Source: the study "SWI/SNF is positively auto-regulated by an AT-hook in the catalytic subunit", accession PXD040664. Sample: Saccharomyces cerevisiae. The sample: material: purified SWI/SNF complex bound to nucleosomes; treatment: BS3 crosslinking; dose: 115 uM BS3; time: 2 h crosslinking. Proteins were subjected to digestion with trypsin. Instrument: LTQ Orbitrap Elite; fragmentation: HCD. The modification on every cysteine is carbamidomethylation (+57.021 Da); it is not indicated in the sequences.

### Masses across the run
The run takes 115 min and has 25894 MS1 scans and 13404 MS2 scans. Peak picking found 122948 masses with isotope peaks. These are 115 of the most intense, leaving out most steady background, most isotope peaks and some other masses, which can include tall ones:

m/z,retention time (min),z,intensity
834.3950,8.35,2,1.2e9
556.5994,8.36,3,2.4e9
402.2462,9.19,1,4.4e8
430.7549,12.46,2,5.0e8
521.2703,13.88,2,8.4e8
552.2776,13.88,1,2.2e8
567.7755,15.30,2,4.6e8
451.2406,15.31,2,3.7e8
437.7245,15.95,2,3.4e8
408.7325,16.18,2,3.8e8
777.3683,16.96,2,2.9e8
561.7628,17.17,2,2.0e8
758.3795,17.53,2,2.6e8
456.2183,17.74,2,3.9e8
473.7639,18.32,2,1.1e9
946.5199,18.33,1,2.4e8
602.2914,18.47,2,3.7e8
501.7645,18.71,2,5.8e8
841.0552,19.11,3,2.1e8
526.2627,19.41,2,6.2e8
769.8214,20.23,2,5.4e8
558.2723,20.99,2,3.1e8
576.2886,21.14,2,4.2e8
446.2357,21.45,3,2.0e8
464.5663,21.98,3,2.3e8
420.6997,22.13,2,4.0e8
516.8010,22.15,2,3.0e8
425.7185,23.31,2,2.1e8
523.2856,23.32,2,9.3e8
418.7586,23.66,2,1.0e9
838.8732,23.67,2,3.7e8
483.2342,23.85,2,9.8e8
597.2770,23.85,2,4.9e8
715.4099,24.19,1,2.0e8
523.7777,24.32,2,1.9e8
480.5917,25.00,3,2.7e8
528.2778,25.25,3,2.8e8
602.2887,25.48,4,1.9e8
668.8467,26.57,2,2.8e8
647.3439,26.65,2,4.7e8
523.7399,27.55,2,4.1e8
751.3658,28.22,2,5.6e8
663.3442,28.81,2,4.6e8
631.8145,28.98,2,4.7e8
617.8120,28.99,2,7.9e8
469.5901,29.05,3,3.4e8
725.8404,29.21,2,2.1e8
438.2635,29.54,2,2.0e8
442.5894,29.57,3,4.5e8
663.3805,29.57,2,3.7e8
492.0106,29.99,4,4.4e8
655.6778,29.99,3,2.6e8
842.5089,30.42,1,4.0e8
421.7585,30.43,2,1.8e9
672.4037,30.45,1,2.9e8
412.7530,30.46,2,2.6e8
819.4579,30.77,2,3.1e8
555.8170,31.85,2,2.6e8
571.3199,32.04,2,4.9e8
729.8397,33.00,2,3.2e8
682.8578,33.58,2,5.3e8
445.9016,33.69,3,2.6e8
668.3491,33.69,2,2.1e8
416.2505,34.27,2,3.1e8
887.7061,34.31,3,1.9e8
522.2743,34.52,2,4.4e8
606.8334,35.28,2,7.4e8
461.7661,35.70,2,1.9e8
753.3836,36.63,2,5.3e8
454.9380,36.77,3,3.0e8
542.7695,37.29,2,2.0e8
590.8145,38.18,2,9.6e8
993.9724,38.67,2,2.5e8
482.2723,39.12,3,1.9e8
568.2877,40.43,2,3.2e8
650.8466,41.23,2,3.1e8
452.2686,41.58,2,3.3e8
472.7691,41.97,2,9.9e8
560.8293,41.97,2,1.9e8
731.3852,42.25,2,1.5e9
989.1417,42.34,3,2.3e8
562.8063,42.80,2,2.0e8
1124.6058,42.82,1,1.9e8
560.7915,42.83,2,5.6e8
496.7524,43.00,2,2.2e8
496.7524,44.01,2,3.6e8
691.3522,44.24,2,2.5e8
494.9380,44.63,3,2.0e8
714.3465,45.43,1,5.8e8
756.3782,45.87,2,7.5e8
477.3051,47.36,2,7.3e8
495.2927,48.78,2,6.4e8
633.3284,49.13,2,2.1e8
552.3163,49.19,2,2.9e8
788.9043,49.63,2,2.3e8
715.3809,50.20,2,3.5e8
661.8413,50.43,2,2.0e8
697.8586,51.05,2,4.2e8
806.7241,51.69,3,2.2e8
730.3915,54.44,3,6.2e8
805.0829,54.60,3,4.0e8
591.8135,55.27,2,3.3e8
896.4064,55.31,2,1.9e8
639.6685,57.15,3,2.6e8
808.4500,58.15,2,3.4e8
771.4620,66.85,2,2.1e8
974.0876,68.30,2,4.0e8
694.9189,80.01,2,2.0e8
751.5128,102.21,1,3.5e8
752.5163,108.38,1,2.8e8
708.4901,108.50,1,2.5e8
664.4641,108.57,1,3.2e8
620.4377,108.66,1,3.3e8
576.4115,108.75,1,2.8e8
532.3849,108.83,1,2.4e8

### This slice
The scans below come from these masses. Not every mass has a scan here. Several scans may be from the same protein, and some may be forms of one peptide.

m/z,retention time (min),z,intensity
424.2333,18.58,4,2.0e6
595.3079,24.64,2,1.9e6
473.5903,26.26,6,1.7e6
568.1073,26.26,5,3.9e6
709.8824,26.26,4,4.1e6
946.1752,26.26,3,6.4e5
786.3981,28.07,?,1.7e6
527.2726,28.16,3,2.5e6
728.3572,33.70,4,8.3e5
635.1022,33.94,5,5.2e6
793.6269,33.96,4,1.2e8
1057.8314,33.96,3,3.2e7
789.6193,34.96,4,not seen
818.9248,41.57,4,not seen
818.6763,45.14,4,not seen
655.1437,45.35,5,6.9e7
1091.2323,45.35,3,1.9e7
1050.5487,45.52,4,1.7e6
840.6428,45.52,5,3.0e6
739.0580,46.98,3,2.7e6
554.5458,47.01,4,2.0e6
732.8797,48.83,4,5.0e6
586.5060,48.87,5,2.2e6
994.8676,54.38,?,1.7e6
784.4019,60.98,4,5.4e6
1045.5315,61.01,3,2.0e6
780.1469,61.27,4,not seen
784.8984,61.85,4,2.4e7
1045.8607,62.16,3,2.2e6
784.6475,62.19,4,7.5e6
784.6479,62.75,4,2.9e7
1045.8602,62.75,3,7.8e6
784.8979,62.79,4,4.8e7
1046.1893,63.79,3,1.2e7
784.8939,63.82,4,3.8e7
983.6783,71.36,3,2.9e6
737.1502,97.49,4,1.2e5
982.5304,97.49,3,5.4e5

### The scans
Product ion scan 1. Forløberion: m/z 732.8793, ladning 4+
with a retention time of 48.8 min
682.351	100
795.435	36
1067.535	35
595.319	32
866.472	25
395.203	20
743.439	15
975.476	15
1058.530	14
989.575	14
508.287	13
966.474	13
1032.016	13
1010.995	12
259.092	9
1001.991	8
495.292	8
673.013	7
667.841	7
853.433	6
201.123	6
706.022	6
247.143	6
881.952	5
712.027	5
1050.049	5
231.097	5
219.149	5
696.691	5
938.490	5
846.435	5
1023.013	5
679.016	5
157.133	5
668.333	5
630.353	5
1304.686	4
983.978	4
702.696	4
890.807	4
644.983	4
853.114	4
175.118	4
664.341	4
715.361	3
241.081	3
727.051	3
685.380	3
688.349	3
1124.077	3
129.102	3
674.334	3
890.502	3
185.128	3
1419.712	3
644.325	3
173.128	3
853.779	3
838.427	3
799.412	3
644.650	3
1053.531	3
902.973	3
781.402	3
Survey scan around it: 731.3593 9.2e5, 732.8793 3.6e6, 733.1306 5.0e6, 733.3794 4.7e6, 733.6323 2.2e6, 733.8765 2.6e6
Best candidate: EEISDQKPIEHIKEGSEIAISSLGYR
Probability: 90%
Matched peaks: 157.133 is int. IA-CO, 173.128 is int. IS-CO, 175.118 is y1, 185.128 is int. IA, 201.123 is int. IS, 231.097 is a2, 241.081 is b2-H2O, 259.092 is b2, 395.203 is y3, 508.287 is y4, 595.319 is y5, 664.341 is y6-H2O, 682.351 is y6, 688.349 is b18+++, 712.027 is b19+++, 795.435 is y7, 853.114 is y23+++, 866.472 is y8, 890.807 is y24+++, 966.474 is b17-H2O++, 975.476 is b17++, 1023.013 is b18-H2O++, 1032.016 is b18++, 1050.049 is y19++, 1058.530 is b19-H2O++, 1067.535 is b19++, 1124.077 is b20++, 1419.712 is b12

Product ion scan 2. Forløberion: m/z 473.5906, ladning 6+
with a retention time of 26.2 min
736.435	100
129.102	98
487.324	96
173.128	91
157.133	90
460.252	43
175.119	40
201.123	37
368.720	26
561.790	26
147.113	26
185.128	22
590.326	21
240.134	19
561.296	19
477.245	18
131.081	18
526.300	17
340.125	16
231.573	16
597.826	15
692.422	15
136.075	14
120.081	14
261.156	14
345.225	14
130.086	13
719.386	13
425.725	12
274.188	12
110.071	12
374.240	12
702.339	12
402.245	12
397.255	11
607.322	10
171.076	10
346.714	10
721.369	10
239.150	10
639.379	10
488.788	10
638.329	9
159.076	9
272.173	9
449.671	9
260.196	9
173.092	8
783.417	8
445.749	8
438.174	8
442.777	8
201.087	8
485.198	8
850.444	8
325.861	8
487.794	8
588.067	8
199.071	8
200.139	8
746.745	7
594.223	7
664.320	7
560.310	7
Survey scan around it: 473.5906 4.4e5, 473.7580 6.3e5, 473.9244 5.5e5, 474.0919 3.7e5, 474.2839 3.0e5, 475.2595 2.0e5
Best candidate: AIQSAESIKSQKEEISDQKPIEHIK
Probability: 90%
Matched peaks: 110.071 is imm H, 129.102 is y1-H2O, 130.086 is y1-NH3, 147.113 is y1, 157.133 is a2, 185.128 is b2, 260.196 is y2, 368.720 is y6++, 397.255 is y3, 477.245 is int. PIEH, 487.794 is y8-H2O++, 526.300 is y4, 590.326 is int. PIEHI, 597.826 is y10++, 639.379 is y5, 736.435 is y6, 783.417 is y13++

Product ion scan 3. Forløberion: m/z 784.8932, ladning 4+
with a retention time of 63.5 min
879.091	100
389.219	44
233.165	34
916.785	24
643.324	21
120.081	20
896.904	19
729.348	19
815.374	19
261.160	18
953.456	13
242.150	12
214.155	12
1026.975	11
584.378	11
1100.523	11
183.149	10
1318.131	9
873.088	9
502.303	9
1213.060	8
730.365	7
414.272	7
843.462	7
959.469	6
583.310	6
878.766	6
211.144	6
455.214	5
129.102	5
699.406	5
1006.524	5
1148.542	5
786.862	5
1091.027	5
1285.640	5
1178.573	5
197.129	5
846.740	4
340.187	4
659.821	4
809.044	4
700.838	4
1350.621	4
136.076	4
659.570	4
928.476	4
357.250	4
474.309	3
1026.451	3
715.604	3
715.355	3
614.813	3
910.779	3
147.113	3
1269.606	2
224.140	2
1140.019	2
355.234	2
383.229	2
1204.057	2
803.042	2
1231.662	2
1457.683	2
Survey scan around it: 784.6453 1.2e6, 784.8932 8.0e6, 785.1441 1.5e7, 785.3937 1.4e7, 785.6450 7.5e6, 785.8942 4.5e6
Best candidate: FLQLPIEDKFLYGDGN[Deamidated]GKGDNDN[Deamidated]GLGPLK
Probability: 98%
Matched peaks: 120.081 is imm F, 129.102 is y1-H2O, 136.076 is imm Y, 147.113 is y1, 183.149 is int. LP-CO, 211.144 is int. LP, 214.155 is int. LQ-CO, 233.165 is a2, 242.150 is int. LQ, 261.160 is b2, 340.187 is int. PIE, 355.234 is int. LQL, 357.250 is y3, 389.219 is b3, 414.272 is y4, 455.214 is int. PIED, 474.309 is a4, 502.303 is b4, 583.310 is int. PIEDK, 584.378 is y6, 614.813 is y12++, 643.324 is y13++, 699.406 is y7, 700.838 is y14++, 729.348 is y15++, 786.862 is y16++, 809.044 is y23+++, 815.374 is y17++, 846.740 is y24+++, 879.091 is y25+++, 896.904 is y18++, 916.785 is y26+++, 928.476 is y9, 959.469 is y27+++, 1026.975 is y20++, 1091.027 is y21++, 1100.523 is y11, 1140.019 is y22-NH3++, 1148.542 is y22++, 1204.057 is y23-H2O++, 1213.060 is y23++, 1269.606 is y24++, 1285.640 is y13, 1318.131 is y25++, 1457.683 is y15

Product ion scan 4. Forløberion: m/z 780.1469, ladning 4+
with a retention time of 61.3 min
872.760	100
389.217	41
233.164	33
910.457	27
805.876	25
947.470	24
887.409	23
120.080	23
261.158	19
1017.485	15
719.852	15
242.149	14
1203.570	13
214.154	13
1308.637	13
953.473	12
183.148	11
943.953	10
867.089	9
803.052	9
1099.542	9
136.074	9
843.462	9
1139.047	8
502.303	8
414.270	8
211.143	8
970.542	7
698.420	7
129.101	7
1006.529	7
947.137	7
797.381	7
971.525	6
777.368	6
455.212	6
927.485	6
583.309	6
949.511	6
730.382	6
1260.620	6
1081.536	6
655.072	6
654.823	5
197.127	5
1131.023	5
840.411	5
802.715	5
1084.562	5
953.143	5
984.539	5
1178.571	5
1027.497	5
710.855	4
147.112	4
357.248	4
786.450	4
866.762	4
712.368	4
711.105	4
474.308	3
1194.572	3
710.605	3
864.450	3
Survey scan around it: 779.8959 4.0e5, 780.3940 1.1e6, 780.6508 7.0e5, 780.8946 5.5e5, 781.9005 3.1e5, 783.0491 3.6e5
Compared with scan 3, this peptide measures about 18.99 Da lighter. Recurring here: scan 3's b2, b3, b4, y1, y3 and y4. Shifted by that mass, divided by the ion's charge: that scan's y15++ to 719.852, y16++ to 777.368, y17++ to 805.876, y18++ to 887.409, y20++ to 1017.485.
Best candidate: FLQLPIEDKFLYGDGN[Ammonia-loss]GKGDNDNGLGPLK
Probability: 70%
Other candidates: anything else, 30%
Matched peaks: 120.080 is imm F, 129.101 is y1-H2O, 136.074 is imm Y, 147.112 is y1, 183.148 is int. LP-CO, 211.143 is int. LP, 214.154 is int. LQ-CO, 233.164 is a2, 242.149 is int. LQ, 261.158 is b2, 357.248 is y3, 389.217 is b3, 414.270 is y4, 455.212 is int. PIED, 474.308 is a4, 502.303 is b4, 583.309 is int. PIEDK, 698.420 is y7, 710.855 is y15-H2O++, 719.852 is y15++, 730.382 is int. PIEDKF, 777.368 is y16++, 802.715 is y23+++, 803.052 is y23+++ isotope, 805.876 is y17++, 840.411 is y24+++, 872.760 is y25+++, 887.409 is y18++, 910.457 is y26+++, 927.485 is y9, 943.953 is y19++, 953.143 is y27+++, 953.473 is b27+++, 1017.485 is y20++, 1081.536 is y21++, 1099.542 is y11, 1139.047 is y22++, 1194.572 is y23-H2O++, 1203.570 is y23++, 1308.637 is y25++

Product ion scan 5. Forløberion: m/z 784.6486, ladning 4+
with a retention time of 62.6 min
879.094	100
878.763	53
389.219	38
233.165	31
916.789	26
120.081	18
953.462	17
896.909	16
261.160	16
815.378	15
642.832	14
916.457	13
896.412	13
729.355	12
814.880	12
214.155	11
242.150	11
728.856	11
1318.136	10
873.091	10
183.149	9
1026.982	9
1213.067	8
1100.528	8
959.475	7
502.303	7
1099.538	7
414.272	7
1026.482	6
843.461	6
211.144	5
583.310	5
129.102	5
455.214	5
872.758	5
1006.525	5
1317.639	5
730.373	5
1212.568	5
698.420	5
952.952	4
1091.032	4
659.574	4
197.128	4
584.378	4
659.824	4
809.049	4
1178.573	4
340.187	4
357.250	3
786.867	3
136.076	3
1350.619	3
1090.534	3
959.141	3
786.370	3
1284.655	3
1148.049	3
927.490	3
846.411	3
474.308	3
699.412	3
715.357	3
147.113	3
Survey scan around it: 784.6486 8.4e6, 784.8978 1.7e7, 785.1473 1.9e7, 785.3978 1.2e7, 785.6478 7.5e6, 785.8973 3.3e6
Relative to scan 3, this peptide measures about 0.98 Da lighter. Recurring here: that scan's b2, b3, b4, y1, y3, y4 and y6. Moved by the same mass, divided by the ion's charge: that scan's y7 to 698.420, y9 to 927.490, y11 to 1099.538, y13 to 1284.655, y13++ to 642.832.
Best candidate: FLQLPIEDKFLYGDGN[Deamidated]GKGDNDNGLGPLK
Probability: 98%
Matched peaks: 120.081 is imm F, 129.102 is y1-H2O, 136.076 is imm Y, 147.113 is y1, 183.149 is int. LP-CO, 211.144 is int. LP, 214.155 is int. LQ-CO, 233.165 is a2, 242.150 is int. LQ, 261.160 is b2, 340.187 is int. PIE, 357.250 is y3, 389.219 is b3, 414.272 is y4, 455.214 is int. PIED, 474.308 is a4, 502.303 is b4, 583.310 is int. PIEDK, 584.378 is y6, 642.832 is y13++, 698.420 is y7, 728.856 is y15++, 729.355 is y15++ isotope, 730.373 is int. PIEDKF, 786.370 is y16++, 786.867 is y16++ isotope, 814.880 is y17++, 815.378 is y17++ isotope, 846.411 is y24+++, 878.763 is y25+++, 879.094 is y25+++ isotope, 896.412 is y18++, 896.909 is y18++ isotope, 916.457 is y26+++, 916.789 is y26+++ isotope, 927.490 is y9, 952.952 is y19++, 959.141 is y27+++, 959.475 is y27+++ isotope, 1026.482 is y20++, 1026.982 is y20++ isotope, 1090.534 is y21++, 1091.032 is y21++ isotope, 1099.538 is y11, 1148.049 is y22++, 1212.568 is y23++, 1213.067 is y23++ isotope, 1284.655 is y13, 1317.639 is y25++, 1318.136 is y25++ isotope

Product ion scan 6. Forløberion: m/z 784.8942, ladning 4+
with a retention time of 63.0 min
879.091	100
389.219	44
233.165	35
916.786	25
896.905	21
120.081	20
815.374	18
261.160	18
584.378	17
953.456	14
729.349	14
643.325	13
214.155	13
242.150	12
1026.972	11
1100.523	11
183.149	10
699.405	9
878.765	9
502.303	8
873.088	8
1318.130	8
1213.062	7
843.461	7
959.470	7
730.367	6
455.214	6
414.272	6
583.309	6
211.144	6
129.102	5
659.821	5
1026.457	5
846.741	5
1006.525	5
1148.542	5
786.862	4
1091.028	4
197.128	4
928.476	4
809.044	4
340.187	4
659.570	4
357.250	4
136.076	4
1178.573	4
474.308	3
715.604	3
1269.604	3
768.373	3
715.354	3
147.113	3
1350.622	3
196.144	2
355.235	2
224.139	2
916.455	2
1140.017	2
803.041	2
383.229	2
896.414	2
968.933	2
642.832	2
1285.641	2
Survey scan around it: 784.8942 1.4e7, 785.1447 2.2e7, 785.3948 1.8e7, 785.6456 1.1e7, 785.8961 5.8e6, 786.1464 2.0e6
The same precursor as scan 3. Shared peaks include that scan's y23++, y23+++, y24++, y24+++, y25++, y25+++, y26+++ and y27+++.
Best candidate: FLQLPIEDKFLYGDGN[Deamidated]GKGDNDN[Deamidated]GLGPLK
Probability: 98%
Matched peaks: 120.081 is imm F, 129.102 is y1-H2O, 136.076 is imm Y, 147.113 is y1, 183.149 is int. LP-CO, 211.144 is int. LP, 214.155 is int. LQ-CO, 233.165 is a2, 242.150 is int. LQ, 261.160 is b2, 340.187 is int. PIE, 355.235 is int. LQL, 357.250 is y3, 389.219 is b3, 414.272 is y4, 455.214 is int. PIED, 474.308 is a4, 502.303 is b4, 583.309 is int. PIEDK, 584.378 is y6, 643.325 is y13++, 699.405 is y7, 729.349 is y15++, 786.862 is y16++, 809.044 is y23+++, 815.374 is y17++, 846.741 is y24+++, 879.091 is y25+++, 896.905 is y18++, 916.786 is y26+++, 928.476 is y9, 959.470 is y27+++, 1026.972 is y20++, 1091.028 is y21++, 1100.523 is y11, 1148.542 is y22++, 1213.062 is y23++, 1269.604 is y24++, 1285.641 is y13, 1318.130 is y25++

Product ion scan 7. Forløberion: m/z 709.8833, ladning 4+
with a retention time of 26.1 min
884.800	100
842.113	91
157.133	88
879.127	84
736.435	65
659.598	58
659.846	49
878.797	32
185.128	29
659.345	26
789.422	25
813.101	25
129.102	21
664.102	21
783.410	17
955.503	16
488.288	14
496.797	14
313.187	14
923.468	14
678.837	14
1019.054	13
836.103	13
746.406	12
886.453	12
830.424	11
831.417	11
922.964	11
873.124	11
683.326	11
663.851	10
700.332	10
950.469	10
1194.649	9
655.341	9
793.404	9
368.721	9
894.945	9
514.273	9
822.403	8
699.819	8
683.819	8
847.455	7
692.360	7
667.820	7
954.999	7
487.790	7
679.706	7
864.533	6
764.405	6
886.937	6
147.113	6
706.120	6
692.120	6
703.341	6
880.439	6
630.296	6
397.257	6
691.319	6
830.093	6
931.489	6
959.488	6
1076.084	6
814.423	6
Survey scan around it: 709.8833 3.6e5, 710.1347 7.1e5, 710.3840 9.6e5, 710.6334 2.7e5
Same neutral mass as scan 2, in a different charge state and at about the same time. The peaks in common include scan 2's b2, y1, y3, y6, y6++ and y13++.
Best candidate: AIQSAESIKSQKEEISDQKPIEHIK
Probability: 99%
Matched peaks: 129.102 is y1-H2O, 147.113 is y1, 157.133 is a2, 185.128 is b2, 313.187 is b3, 368.721 is y6++, 397.257 is y3, 487.790 is y8-H2O++, 488.288 is y8-NH3++, 496.797 is y8++, 663.851 is y23++++, 664.102 is y23++++ isotope, 679.706 is y17+++, 692.120 is y24++++, 692.360 is b13-NH3++, 736.435 is y6, 746.406 is y19+++, 783.410 is y13++, 789.422 is y20+++, 813.101 is y21+++, 842.113 is y22+++, 847.455 is y14++, 864.533 is y7, 884.800 is y23+++, 922.964 is b17++, 923.468 is b17++ isotope, 954.999 is y16++, 955.503 is y16++ isotope, 1019.054 is y17++, 1194.649 is y10

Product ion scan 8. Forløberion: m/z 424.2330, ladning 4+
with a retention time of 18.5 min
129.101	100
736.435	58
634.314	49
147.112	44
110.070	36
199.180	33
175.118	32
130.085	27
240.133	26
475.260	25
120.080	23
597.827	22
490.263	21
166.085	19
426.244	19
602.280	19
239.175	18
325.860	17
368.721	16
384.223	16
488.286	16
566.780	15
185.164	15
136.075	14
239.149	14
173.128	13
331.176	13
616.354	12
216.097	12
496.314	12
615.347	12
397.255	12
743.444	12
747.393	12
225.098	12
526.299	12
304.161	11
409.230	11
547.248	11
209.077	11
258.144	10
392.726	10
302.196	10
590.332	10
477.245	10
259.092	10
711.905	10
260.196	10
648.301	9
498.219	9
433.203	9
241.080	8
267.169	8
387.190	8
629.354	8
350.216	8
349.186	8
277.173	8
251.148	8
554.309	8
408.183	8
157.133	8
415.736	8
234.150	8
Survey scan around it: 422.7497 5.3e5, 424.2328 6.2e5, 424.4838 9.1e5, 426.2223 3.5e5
Against scan 2, this peptide measures about 1142.60 Da lighter. Shared peaks include that scan's y1, y2, y3, y4, y6, y6++ and y10++.
Best candidate: KEEISDQKPIEHIK
Probability: 99%
Matched peaks: 110.070 is imm H, 129.101 is y1-H2O, 130.085 is y1-NH3, 147.112 is y1, 240.133 is b2-H2O, 258.144 is b2, 260.196 is y2, 368.721 is y6++, 387.190 is b3, 397.255 is y3, 477.245 is int. PIEH, 488.286 is y8-NH3++, 526.299 is y4, 554.309 is y9++, 590.332 is int. PIEHI, 597.827 is y10++, 736.435 is y6

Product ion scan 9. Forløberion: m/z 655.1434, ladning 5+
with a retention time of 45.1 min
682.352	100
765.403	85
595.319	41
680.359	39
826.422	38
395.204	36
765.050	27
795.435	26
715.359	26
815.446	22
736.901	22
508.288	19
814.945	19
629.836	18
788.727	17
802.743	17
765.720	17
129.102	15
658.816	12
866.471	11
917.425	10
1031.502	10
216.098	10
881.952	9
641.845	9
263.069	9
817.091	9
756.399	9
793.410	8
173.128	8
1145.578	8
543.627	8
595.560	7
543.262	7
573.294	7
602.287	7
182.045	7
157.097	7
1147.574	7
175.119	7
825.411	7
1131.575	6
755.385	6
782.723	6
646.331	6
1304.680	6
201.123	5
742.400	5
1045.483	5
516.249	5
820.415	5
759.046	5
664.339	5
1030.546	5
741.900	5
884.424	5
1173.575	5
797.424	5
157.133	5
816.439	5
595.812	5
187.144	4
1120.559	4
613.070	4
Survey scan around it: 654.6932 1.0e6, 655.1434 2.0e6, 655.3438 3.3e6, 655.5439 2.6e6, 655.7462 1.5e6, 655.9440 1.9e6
Compared with scan 1, this peptide measures about 343.19 Da heavier. The peaks in common include that scan's y1, y3, y4, y5, y6, y7 and y8. Shifted by that mass, divided by the ion's charge: scan 1's b18+++ to 802.743 (b21+++ here), b19+++ to 826.422 (b22+++ here).
Best candidate: SQKEEISDQKPIEHIKEGSEIAISSLGYR
Probability: 99%
Matched peaks: 173.128 is int. IS-CO, 175.119 is y1, 201.123 is int. IS, 216.098 is b2, 395.204 is y3, 508.288 is y4, 595.319 is y5, 664.339 is y6-H2O, 682.352 is y6, 715.359 is b6, 765.050 is b20+++, 795.435 is y7, 802.743 is b21+++, 825.411 is b14++, 826.422 is b22+++, 866.471 is y8, 881.952 is b15++, 917.425 is b8, 1045.483 is b9, 1145.578 is a10, 1173.575 is b10

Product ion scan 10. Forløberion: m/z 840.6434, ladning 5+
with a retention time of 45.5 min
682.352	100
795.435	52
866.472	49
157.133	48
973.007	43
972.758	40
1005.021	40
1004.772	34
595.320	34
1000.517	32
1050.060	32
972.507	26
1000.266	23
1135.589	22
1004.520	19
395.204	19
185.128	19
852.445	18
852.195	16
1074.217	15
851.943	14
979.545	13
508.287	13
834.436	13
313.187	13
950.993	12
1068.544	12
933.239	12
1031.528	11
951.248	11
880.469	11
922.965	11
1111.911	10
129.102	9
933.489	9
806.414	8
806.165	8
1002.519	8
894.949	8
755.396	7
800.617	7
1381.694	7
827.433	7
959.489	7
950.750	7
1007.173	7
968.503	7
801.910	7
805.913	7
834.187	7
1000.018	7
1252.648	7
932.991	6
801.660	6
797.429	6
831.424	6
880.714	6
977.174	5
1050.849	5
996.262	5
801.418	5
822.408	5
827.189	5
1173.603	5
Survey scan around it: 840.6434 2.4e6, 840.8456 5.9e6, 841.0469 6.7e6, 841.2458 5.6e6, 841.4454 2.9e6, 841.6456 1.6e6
Against scan 9, this peptide measures about 927.50 Da heavier. Recurring here: that scan's y3, y4, y5, y6, y7 and y8. Moved by the same mass, divided by the ion's charge: scan 9's b20+++ to 1074.217 (b29+++ here), b21+++ to 1111.911 (b30+++ here), b22+++ to 1135.589 (b31+++ here).
Best candidate: AIQSAESIKSQKEEISDQKPIEHIKEGSEIAISSLGYR
Probability: 90%
Matched peaks: 157.133 is a2, 185.128 is b2, 313.187 is b3, 395.204 is y3, 508.287 is y4, 595.320 is y5, 682.352 is y6, 755.396 is y14++, 795.435 is y7, 866.472 is y8, 880.469 is y16++, 922.965 is b17++, 1050.060 is y19++, 1074.217 is b29+++, 1111.911 is b30+++, 1135.589 is b31+++, 1252.648 is y12, 1381.694 is y13

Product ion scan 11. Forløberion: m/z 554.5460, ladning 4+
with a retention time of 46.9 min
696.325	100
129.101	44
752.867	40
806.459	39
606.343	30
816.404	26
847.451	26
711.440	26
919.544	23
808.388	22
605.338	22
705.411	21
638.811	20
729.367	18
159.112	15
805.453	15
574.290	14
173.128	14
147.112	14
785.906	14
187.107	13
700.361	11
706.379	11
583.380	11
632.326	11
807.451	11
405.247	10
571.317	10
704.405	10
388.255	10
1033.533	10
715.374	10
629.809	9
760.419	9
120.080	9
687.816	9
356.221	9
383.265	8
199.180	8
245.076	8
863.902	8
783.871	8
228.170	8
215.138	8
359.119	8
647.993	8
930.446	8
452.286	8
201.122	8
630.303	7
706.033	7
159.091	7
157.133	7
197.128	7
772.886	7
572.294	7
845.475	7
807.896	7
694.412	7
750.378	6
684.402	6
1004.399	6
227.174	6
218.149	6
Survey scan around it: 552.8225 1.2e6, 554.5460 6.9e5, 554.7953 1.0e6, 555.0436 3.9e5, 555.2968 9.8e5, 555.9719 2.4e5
Best candidate: VKILEQIDENWSKEDLQK
Probability: 99%
Matched peaks: 129.101 is y1-H2O, 147.112 is y1, 159.091 is imm W, 199.180 is int. IL-CO, 227.174 is int. IL, 228.170 is b2, 245.076 is int. DE, 356.221 is b6++, 359.119 is int. DEN, 388.255 is y3, 574.290 is y9++, 583.380 is b5, 629.809 is y10-H2O++, 630.303 is y10-NH3++, 632.326 is y5, 638.811 is y10++, 687.816 is y11-NH3++, 694.412 is b6-NH3, 696.325 is y11++, 706.033 is y17+++, 711.440 is b6, 752.867 is y12++, 760.419 is y6, 807.896 is y13-H2O++, 808.388 is y13-NH3++, 847.451 is y7, 1033.533 is y8

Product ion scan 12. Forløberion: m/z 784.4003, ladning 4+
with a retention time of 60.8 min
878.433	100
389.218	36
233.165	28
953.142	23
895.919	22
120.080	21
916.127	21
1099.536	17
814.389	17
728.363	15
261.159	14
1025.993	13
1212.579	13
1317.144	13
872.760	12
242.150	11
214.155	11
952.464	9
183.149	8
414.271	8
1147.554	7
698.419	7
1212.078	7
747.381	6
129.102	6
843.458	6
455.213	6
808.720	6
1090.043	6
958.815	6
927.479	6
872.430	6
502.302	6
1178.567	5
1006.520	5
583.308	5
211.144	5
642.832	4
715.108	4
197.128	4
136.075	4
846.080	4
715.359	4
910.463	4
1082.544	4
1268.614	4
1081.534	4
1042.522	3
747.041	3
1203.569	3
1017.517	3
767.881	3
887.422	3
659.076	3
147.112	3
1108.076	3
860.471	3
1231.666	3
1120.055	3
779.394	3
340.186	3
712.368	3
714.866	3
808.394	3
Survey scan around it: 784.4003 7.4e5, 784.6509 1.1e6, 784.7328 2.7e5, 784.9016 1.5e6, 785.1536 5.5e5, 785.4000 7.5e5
Compared with scan 5, this peptide measures about 0.99 Da lighter. The peaks in common include that scan's b2, b3, b4, y1, y4, y7, y11 and y13++. Shifted by that mass, divided by the ion's charge: scan 5's y15++ to 728.363, y17++ to 814.389, y18++ to 895.919, y19++ to 952.464, y20++ to 1025.993.
Best candidate: FLQLPIEDKFLYGDGNGKGDNDNGLGPLK
Probability: 99%
Matched peaks: 120.080 is imm F, 129.102 is y1-H2O, 136.075 is imm Y, 147.112 is y1, 183.149 is int. LP-CO, 211.144 is int. LP, 214.155 is int. LQ-CO, 233.165 is a2, 242.150 is int. LQ, 261.159 is b2, 340.186 is int. PIE, 389.218 is b3, 414.271 is y4, 455.213 is int. PIED, 502.302 is b4, 583.308 is int. PIEDK, 642.832 is y13++, 698.419 is y7, 728.363 is y15++, 808.394 is y23+++, 814.389 is y17++, 846.080 is y24+++, 878.433 is y25+++, 895.919 is y18++, 910.463 is y9-NH3, 916.127 is y26+++, 952.464 is y19++, 958.815 is y27+++, 1025.993 is y20++, 1042.522 is y10, 1081.534 is y11-H2O, 1082.544 is y11-H2O isotope, 1090.043 is y21++, 1099.536 is y11, 1147.554 is y22++, 1203.569 is y23-NH3++, 1212.078 is y23++, 1212.579 is y23++ isotope, 1231.666 is b10, 1268.614 is y24++, 1317.144 is y25++

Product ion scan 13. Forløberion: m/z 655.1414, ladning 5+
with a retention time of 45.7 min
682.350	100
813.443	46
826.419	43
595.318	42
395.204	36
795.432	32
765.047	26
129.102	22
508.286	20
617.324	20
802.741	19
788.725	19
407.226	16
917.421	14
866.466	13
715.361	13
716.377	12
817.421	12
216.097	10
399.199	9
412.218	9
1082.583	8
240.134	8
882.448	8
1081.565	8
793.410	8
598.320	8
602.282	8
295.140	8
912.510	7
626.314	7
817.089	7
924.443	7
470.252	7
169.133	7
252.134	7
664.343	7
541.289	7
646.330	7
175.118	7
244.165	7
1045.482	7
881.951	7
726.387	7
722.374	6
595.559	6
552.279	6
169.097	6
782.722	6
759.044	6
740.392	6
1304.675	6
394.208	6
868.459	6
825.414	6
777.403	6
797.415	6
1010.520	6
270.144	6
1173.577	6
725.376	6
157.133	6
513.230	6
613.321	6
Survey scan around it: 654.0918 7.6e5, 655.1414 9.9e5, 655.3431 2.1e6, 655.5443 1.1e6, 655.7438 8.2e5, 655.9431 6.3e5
The same precursor as scan 9. Shared peaks include that scan's b22+++, y1, y3, y4, y5, y6, y7 and y8.
Best candidate: SQKEEISDQKPIEHIKEGSEIAISSLGYR
Probability: 99%
Matched peaks: 175.118 is y1, 216.097 is b2, 395.204 is y3, 508.286 is y4, 595.318 is y5, 598.320 is y11++, 602.282 is b5, 664.343 is y6-H2O, 682.350 is y6, 715.361 is b6, 765.047 is b20+++, 795.432 is y7, 802.741 is b21+++, 825.414 is b14++, 826.419 is b22+++, 866.466 is y8, 881.951 is b15++, 882.448 is b15++ isotope, 917.421 is b8, 1010.520 is b17++, 1045.482 is b9, 1173.577 is b10

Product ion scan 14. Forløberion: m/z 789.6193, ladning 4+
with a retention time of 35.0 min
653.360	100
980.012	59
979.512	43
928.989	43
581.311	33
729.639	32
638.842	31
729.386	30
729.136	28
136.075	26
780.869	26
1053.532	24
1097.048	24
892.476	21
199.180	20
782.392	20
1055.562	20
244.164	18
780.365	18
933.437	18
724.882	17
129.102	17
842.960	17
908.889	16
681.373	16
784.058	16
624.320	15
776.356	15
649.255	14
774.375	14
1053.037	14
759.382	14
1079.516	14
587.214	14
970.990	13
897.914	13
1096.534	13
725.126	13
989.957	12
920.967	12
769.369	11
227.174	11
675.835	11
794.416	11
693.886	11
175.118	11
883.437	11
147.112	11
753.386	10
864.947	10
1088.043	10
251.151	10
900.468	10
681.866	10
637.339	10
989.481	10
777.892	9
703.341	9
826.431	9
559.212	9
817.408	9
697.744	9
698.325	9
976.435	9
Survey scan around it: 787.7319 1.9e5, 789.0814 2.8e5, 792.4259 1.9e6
Best candidate: MNNEVSTSTSM[Oxidation]TGDANLLEEGETSRPLKK
Probability: 75%
Other candidates: M[Oxidation]NNEVSTSTSMTGDANLLEEGETSRPLKK, 10%
Localization is not certain.
Matched peaks under the best match: 129.102 is y1-H2O, 147.112 is y1, 637.339 is y11++, 693.886 is y12++, 842.960 is y15++, 900.468 is y16++, 928.989 is y17++, 970.990 is y18-NH3++, 979.512 is y18++, 980.012 is y18++ isotope, 1053.037 is y19++, 1053.532 is y19++ isotope, 1088.043 is y20-NH3++, 1096.534 is y20++

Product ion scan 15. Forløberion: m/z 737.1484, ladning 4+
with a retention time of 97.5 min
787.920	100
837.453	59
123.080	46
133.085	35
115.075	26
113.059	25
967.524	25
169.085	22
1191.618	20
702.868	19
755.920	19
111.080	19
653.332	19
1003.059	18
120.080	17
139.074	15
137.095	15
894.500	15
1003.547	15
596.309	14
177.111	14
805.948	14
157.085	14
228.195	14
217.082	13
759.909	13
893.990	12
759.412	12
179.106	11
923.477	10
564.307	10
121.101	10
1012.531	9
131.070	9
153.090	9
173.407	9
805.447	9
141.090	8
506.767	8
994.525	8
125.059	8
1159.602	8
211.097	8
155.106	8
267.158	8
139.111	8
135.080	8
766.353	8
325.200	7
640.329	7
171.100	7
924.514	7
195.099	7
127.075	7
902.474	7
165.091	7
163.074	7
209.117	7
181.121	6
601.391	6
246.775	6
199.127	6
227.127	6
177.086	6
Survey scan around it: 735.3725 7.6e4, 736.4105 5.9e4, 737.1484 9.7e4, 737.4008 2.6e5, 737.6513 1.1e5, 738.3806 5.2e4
Best candidate: SENPVLSTIAFLVGLVNPKTVQSM[Oxidation]TQR
Probability: 90%
Matched peaks: 120.080 is imm F, 217.082 is b2, 596.309 is y10++, 640.329 is b6, 653.332 is y11++, 702.868 is y12++, 755.920 is y14-CH4SO++, 759.412 is y13++, 759.909 is y13++ isotope, 766.353 is y6, 787.920 is y14++, 837.453 is y15++, 893.990 is y16++, 902.474 is y8-CH4SO, 923.477 is b9-H2O, 967.524 is y17++, 994.525 is b10-H2O, 1003.059 is y18++, 1012.531 is b10, 1159.602 is b11, 1191.618 is y10

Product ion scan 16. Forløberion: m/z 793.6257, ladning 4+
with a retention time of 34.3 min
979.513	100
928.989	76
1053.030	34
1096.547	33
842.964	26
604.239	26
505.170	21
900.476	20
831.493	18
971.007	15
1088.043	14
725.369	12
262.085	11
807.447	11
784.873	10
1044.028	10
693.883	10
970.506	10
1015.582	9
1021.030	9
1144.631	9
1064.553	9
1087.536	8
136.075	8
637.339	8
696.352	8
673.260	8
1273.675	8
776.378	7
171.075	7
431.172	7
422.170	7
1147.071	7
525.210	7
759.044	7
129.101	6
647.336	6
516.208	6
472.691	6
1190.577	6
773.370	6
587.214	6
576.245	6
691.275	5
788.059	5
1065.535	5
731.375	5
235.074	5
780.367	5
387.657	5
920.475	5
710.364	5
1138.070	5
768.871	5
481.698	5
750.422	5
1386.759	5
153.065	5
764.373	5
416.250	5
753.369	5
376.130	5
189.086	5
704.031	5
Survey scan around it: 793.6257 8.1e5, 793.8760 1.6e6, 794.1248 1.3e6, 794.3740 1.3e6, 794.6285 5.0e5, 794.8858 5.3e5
Best candidate: M[Oxidation]NNEVSTSTSM[Oxidation]TGDANLLEEGETSRPLKK
Probability: 99%
Matched peaks: 129.101 is y1-H2O, 171.075 is int. ST-H2O, 189.086 is int. ST, 235.074 is int. SM[Oxidation], 262.085 is b2, 376.130 is b3, 505.170 is b4, 576.245 is a5, 587.214 is b5-NH3, 604.239 is b5, 637.339 is y11++, 673.260 is b6-H2O, 691.275 is b6, 693.883 is y12++, 750.422 is y13++, 807.447 is y14++, 842.964 is y15++, 900.476 is y16++, 920.475 is y17-NH3++, 928.989 is y17++, 970.506 is y18-H2O++, 971.007 is y18-NH3++, 979.513 is y18++, 1015.582 is y9, 1021.030 is y19-CH4SO++, 1044.028 is y19-H2O++, 1053.030 is y19++, 1064.553 is y20-CH4SO++, 1087.536 is y20-H2O++, 1088.043 is y20-H2O++ isotope, 1096.547 is y20++, 1138.070 is y21-H2O++, 1144.631 is y10, 1147.071 is y21++, 1190.577 is y22++, 1273.675 is y11, 1386.759 is y12

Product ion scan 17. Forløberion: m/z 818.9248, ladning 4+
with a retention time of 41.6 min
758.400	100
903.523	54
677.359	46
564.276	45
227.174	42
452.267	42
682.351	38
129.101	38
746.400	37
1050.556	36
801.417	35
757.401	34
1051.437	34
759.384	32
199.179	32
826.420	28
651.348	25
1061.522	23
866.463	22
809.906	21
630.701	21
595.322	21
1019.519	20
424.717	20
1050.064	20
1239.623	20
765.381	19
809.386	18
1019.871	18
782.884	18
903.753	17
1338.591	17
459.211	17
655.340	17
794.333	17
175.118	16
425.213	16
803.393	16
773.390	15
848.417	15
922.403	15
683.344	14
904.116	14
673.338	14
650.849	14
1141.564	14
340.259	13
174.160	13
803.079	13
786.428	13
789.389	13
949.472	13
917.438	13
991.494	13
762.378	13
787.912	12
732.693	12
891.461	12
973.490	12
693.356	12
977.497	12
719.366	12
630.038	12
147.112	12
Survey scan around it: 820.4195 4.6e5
Best candidate: SQKEEISDQKPIEHIKEGSEIAISSLGYR via the M+1 peak
Probability: 40%
Other candidates: SQ[Deamidated]KEEISDQKPIEHIKEGSEIAISSLGYR, 15%; SQKEEISDQ[Deamidated]KPIEHIKEGSEIAISSLGYR, 15%; anything else, 30%
Matched peaks under the best match: 175.118 is y1, 459.211 is b8++, 595.322 is y5, 682.351 is y6, 683.344 is b12-H2O++, 746.400 is y14-H2O++, 826.420 is b22+++, 866.463 is y8, 917.438 is b8, 1019.519 is y27+++, 1050.064 is y19++

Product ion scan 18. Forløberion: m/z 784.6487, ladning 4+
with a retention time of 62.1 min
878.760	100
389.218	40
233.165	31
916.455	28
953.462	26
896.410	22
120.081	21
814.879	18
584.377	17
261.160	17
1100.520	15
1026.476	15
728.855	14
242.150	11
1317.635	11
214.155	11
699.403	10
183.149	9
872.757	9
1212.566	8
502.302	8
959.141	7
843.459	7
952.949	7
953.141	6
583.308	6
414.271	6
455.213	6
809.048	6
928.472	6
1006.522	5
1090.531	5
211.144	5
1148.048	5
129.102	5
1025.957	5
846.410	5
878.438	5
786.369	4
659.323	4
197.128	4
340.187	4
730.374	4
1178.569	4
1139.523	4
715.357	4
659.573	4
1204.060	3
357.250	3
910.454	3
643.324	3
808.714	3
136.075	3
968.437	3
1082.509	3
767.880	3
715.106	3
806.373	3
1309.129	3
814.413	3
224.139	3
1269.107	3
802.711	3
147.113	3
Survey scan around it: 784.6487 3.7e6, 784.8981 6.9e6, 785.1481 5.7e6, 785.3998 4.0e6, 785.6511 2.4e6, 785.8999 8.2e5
The same precursor as scan 5. A modification may sit on another residue here, which would move the fragments between the two sites. The peaks in common include scan 5's y21++, y22++, y23++, y24+++, y25++, y25+++, y26+++ and y27+++.
Best candidate: FLQLPIEDKFLYGDGNGKGDNDN[Deamidated]GLGPLK
Probability: 98%
Matched peaks: 120.081 is imm F, 129.102 is y1-H2O, 136.075 is imm Y, 147.113 is y1, 183.149 is int. LP-CO, 211.144 is int. LP, 214.155 is int. LQ-CO, 233.165 is a2, 242.150 is int. LQ, 261.160 is b2, 340.187 is int. PIE, 357.250 is y3, 389.218 is b3, 414.271 is y4, 455.213 is int. PIED, 502.302 is b4, 583.308 is int. PIEDK, 584.377 is y6, 643.324 is y13++, 699.403 is y7, 728.855 is y15++, 730.374 is int. PIEDKF, 786.369 is y16++, 808.714 is y23+++, 809.048 is y23+++ isotope, 814.879 is y17++, 846.410 is y24+++, 878.760 is y25+++, 896.410 is y18++, 910.454 is y9-H2O, 916.455 is y26+++, 928.472 is y9, 952.949 is y19++, 959.141 is y27+++, 1082.509 is y11-H2O, 1090.531 is y21++, 1100.520 is y11, 1139.523 is y22-NH3++, 1148.048 is y22++, 1204.060 is y23-NH3++, 1212.566 is y23++, 1269.107 is y24++, 1309.129 is y25-NH3++, 1317.635 is y25++

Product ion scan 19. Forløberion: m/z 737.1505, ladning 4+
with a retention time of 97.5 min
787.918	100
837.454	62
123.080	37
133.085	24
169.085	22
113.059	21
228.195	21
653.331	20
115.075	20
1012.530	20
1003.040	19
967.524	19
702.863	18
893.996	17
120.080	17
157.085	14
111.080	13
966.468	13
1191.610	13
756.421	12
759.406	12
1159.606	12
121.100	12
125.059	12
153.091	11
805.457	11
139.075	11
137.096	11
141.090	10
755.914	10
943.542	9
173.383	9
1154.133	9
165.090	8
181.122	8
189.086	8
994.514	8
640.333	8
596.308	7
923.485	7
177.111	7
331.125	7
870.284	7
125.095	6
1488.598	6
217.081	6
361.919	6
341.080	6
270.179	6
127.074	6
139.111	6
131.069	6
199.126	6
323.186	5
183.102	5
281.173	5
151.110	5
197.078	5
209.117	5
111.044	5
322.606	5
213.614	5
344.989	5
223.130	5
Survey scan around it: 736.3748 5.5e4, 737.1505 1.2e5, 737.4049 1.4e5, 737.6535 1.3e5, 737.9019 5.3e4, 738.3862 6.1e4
The same precursor as scan 15 and at about the same time. Recurring here: scan 15's y11++, y12++, y13++, y14++, y15++, y16++, y17++ and y18++.
Best candidate: SENPVLSTIAFLVGLVNPKTVQSM[Oxidation]TQR
Probability: 99%
Matched peaks: 120.080 is imm F, 189.086 is a2, 217.081 is b2, 270.179 is int. LVG, 331.125 is b3, 596.308 is y10++, 640.333 is b6, 653.331 is y11++, 702.863 is y12++, 755.914 is y14-CH4SO++, 756.421 is y14-CH4SO++ isotope, 759.406 is y13++, 787.918 is y14++, 805.457 is y15-CH4SO++, 837.454 is y15++, 893.996 is y16++, 923.485 is b9-H2O, 966.468 is y8, 967.524 is y17++, 994.514 is b10-H2O, 1003.040 is y18++, 1012.530 is b10, 1159.606 is b11, 1191.610 is y10

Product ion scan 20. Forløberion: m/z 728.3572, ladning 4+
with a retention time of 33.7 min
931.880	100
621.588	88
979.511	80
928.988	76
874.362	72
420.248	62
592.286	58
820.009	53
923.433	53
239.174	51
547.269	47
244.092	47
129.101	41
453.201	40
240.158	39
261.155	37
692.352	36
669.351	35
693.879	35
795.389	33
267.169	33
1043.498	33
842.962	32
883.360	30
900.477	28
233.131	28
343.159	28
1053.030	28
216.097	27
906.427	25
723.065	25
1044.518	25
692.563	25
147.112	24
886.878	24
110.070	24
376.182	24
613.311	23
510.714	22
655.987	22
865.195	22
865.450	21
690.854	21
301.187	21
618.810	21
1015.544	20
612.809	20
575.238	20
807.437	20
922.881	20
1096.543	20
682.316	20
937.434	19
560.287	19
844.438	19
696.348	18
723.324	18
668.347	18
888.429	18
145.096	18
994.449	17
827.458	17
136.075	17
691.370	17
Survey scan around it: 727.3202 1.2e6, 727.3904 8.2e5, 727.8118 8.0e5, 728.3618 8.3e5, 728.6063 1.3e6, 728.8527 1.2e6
Against scan 16, the neutral mass is about 261.07 Da lighter. Shared peaks include that scan's y12++, y14++, y15++, y16++, y17++, y18++, y19++ and y20++. Moved by the same mass: that scan's b4 to 244.092 (b2 here), b5 to 343.159 (b3 here).
Best candidate: NEVSTSTSM[Oxidation]TGDANLLEEGETSRPLKK
Probability: 90%
Matched peaks: 129.101 is y1-H2O, 147.112 is y1, 216.097 is a2, 244.092 is b2, 343.159 is b3, 693.879 is y12++, 807.437 is y14++, 842.962 is y15++, 900.477 is y16++, 928.988 is y17++, 979.511 is y18++, 1044.518 is y19-NH3++, 1053.030 is y19++, 1096.543 is y20++

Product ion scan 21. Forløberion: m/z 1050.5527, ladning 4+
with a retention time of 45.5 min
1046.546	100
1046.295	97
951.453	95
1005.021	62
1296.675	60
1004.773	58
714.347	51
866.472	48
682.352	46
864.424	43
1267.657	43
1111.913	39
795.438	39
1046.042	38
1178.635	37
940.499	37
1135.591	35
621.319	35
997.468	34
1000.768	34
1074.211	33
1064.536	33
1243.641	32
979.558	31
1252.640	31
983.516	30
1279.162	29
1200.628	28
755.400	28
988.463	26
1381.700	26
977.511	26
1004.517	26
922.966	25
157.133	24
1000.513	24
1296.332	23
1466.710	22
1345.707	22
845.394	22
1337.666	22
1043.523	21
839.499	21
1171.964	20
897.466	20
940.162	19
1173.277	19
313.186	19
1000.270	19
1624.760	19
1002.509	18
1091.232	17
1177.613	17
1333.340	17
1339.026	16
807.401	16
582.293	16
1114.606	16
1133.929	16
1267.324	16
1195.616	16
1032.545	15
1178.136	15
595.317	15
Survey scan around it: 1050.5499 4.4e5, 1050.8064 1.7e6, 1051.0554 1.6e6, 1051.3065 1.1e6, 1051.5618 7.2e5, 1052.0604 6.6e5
The same neutral mass as scan 10, in a different charge state and at about the same time. The peaks in common include that scan's b31+++, y5, y6, y7, y8, y12, y13 and y14++.
Best candidate: AIQSAESIKSQKEEISDQKPIEHIKEGSEIAISSLGYR
Probability: 90%
Matched peaks: 157.133 is a2, 313.186 is b3, 582.293 is b6-H2O, 595.317 is y5, 682.352 is y6, 755.400 is y14++, 795.438 is y7, 866.472 is y8, 897.466 is b24+++, 922.966 is b17++, 940.162 is b25+++, 940.499 is b25+++ isotope, 979.558 is y9, 1004.517 is y36++++, 1004.773 is y36++++ isotope, 1005.021 is y36++++ 2nd isotope, 1046.042 is p-H2O++++, 1046.295 is p-NH3++++, 1046.546 is p-NH3++++ isotope, 1074.211 is b29+++, 1091.232 is y29+++, 1111.913 is b30+++, 1133.929 is y30+++, 1135.591 is b31+++, 1173.277 is b32+++, 1177.613 is y11-H2O, 1178.136 is y21++, 1178.635 is y21++ isotope, 1195.616 is y11, 1200.628 is y32+++, 1243.641 is y33+++, 1252.640 is y12, 1267.324 is y34+++, 1267.657 is y34+++ isotope, 1279.162 is y23++, 1296.332 is y35+++, 1296.675 is y35+++ isotope, 1339.026 is y36+++, 1345.707 is b24++, 1381.700 is y13

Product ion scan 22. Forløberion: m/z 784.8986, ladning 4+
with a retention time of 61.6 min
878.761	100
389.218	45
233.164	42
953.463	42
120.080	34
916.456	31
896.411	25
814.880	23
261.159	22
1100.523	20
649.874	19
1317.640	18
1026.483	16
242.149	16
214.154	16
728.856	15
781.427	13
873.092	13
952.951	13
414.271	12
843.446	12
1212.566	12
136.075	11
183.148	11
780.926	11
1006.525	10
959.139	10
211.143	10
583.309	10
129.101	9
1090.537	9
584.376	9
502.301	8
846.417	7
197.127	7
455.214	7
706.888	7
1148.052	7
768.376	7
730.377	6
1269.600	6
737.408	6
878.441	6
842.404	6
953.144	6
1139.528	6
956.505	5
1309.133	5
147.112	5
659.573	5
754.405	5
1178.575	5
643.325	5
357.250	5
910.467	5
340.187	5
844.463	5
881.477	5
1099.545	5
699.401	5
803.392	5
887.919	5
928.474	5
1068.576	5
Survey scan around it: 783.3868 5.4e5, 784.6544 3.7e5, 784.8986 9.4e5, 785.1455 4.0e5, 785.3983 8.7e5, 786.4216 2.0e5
Best candidate: FLQLPIEDKFLYGDGNGKGDNDN[Deamidated]GLGPLK via the M+1 peak
Probability: 90%
Matched peaks: 120.080 is imm F, 129.101 is y1-H2O, 136.075 is imm Y, 147.112 is y1, 183.148 is int. LP-CO, 211.143 is int. LP, 214.154 is int. LQ-CO, 233.164 is a2, 242.149 is int. LQ, 261.159 is b2, 340.187 is int. PIE, 357.250 is y3, 389.218 is b3, 414.271 is y4, 455.214 is int. PIED, 502.301 is b4, 583.309 is int. PIEDK, 584.376 is y6, 643.325 is y13++, 699.401 is y7, 728.856 is y15++, 730.377 is int. PIEDKF, 754.405 is b12++, 814.880 is y17++, 846.417 is y24+++, 878.761 is y25+++, 896.411 is y18++, 910.467 is y9-H2O, 916.456 is y26+++, 928.474 is y9, 952.951 is y19++, 956.505 is b8, 959.139 is y27+++, 1026.483 is y20++, 1090.537 is y21++, 1100.523 is y11, 1139.528 is y22-NH3++, 1148.052 is y22++, 1212.566 is y23++, 1309.133 is y25-NH3++, 1317.640 is y25++

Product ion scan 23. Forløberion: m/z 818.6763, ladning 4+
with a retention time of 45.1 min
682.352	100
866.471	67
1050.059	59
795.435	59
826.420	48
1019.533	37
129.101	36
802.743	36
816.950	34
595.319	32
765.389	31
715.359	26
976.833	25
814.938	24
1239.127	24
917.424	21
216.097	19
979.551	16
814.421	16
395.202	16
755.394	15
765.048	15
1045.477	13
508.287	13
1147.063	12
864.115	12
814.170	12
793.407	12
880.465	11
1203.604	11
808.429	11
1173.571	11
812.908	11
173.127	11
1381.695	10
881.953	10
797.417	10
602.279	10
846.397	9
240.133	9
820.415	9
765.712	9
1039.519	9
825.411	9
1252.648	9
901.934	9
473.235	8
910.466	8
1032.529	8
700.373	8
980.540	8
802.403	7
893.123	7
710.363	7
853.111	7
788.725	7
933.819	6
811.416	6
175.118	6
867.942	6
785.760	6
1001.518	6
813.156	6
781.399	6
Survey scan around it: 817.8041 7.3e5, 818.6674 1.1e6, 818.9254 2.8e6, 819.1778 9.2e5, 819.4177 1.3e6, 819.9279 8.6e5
Same neutral mass as scan 9, in a different charge state and at about the same time. The peaks in common include that scan's b22+++, y1, y3, y4, y5, y6, y7 and y8.
Best candidate: SQKEEISDQKPIEHIKEGSEIAISSLGYR
Probability: 99%
Matched peaks: 175.118 is y1, 216.097 is b2, 395.202 is y3, 473.235 is b4, 508.287 is y4, 595.319 is y5, 602.279 is b5, 682.352 is y6, 700.373 is y19+++, 715.359 is b6, 755.394 is y14++, 765.048 is b20+++, 765.389 is b20+++ isotope, 785.760 is y21+++, 795.435 is y7, 802.743 is b21+++, 814.170 is p-H2O++++, 814.421 is p-NH3++++, 825.411 is b14++, 826.420 is b22+++, 853.111 is y23+++, 864.115 is b23+++, 866.471 is y8, 880.465 is y16++, 881.953 is b15++, 893.123 is b24+++, 917.424 is b8, 933.819 is y25+++, 976.833 is y26+++, 979.551 is y9, 1019.533 is y27+++, 1045.477 is b9, 1050.059 is y19++, 1147.063 is b20++, 1173.571 is b10, 1203.604 is b21++, 1239.127 is b22++, 1252.648 is y12, 1381.695 is y13

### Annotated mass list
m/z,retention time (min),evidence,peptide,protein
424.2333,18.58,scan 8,KEEISDQKPIEHIK,SWI3
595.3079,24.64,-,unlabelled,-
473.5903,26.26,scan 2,AIQSAESIKSQKEEISDQKPIEHIK,SWI3
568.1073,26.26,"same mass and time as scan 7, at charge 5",AIQSAESIKSQKEEISDQKPIEHIK,SWI3
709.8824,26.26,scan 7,AIQSAESIKSQKEEISDQKPIEHIK,SWI3
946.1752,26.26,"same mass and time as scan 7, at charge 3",AIQSAESIKSQKEEISDQKPIEHIK,SWI3
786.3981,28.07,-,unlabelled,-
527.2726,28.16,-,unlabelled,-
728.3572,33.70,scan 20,NEVSTSTSM[Oxidation]TGDANLLEEGETSRPLKK,SWI3
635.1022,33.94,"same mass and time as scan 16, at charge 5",M[Oxidation]NNEVSTSTSM[Oxidation]TGDANLLEEGETSRPLKK,SWI3
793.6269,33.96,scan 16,M[Oxidation]NNEVSTSTSM[Oxidation]TGDANLLEEGETSRPLKK,SWI3
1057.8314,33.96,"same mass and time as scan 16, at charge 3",M[Oxidation]NNEVSTSTSM[Oxidation]TGDANLLEEGETSRPLKK,SWI3
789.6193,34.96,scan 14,MNNEVSTSTSM[Oxidation]TGDANLLEEGETSRPLKK (site uncertain),SWI3
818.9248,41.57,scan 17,SQKEEISDQKPIEHIKEGSEIAISSLGYR via the M+1 peak (only a guess),"SWI3, if the peptide is right"
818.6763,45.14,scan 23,SQKEEISDQKPIEHIKEGSEIAISSLGYR,SWI3
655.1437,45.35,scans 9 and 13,SQKEEISDQKPIEHIKEGSEIAISSLGYR,SWI3
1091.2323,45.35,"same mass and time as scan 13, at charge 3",SQKEEISDQKPIEHIKEGSEIAISSLGYR,SWI3
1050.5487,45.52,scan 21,AIQSAESIKSQKEEISDQKPIEHIKEGSEIAISSLGYR,SWI3
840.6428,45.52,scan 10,AIQSAESIKSQKEEISDQKPIEHIKEGSEIAISSLGYR,SWI3
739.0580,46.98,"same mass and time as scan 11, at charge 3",VKILEQIDENWSKEDLQK,SWI3
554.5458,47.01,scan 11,VKILEQIDENWSKEDLQK,SWI3
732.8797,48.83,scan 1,EEISDQKPIEHIKEGSEIAISSLGYR,SWI3
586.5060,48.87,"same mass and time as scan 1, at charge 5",EEISDQKPIEHIKEGSEIAISSLGYR,SWI3
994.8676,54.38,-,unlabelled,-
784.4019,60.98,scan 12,FLQLPIEDKFLYGDGNGKGDNDNGLGPLK,SWI3
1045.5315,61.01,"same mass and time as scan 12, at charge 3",FLQLPIEDKFLYGDGNGKGDNDNGLGPLK,SWI3
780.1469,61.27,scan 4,FLQLPIEDKFLYGDGN[Ammonia-loss]GKGDNDNGLGPLK (uncertain),"SWI3, if the peptide is right"
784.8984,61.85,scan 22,FLQLPIEDKFLYGDGNGKGDNDN[Deamidated]GLGPLK via the M+1 peak,SWI3
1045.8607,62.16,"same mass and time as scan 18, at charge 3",FLQLPIEDKFLYGDGNGKGDNDN[Deamidated]GLGPLK,SWI3
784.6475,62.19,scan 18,FLQLPIEDKFLYGDGNGKGDNDN[Deamidated]GLGPLK,SWI3
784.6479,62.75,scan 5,FLQLPIEDKFLYGDGN[Deamidated]GKGDNDNGLGPLK,SWI3
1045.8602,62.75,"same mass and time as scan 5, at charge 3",FLQLPIEDKFLYGDGN[Deamidated]GKGDNDNGLGPLK,SWI3
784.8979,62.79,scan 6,FLQLPIEDKFLYGDGN[Deamidated]GKGDNDN[Deamidated]GLGPLK,SWI3
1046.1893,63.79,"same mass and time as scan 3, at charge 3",FLQLPIEDKFLYGDGN[Deamidated]GKGDNDN[Deamidated]GLGPLK,SWI3
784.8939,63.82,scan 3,FLQLPIEDKFLYGDGN[Deamidated]GKGDNDN[Deamidated]GLGPLK,SWI3
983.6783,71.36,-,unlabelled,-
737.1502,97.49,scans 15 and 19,SENPVLSTIAFLVGLVNPKTVQSM[Oxidation]TQR,SWI3
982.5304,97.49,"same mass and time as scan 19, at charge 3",SENPVLSTIAFLVGLVNPKTVQSM[Oxidation]TQR,SWI3

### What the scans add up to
- Scans 1, 2, 3, 5, 6, 7, 8, 9, 10, 11, 12, 13, 14, 15, 16, 18, 19, 20, 21, 22 and 23: 10 peptides of SWI/SNF complex subunit SWI3 (SWI3, P32591). These scans cover residues 488-534, 565-593 and 603-667 of its 825 residues. Scans 4 and 17 may belong here too.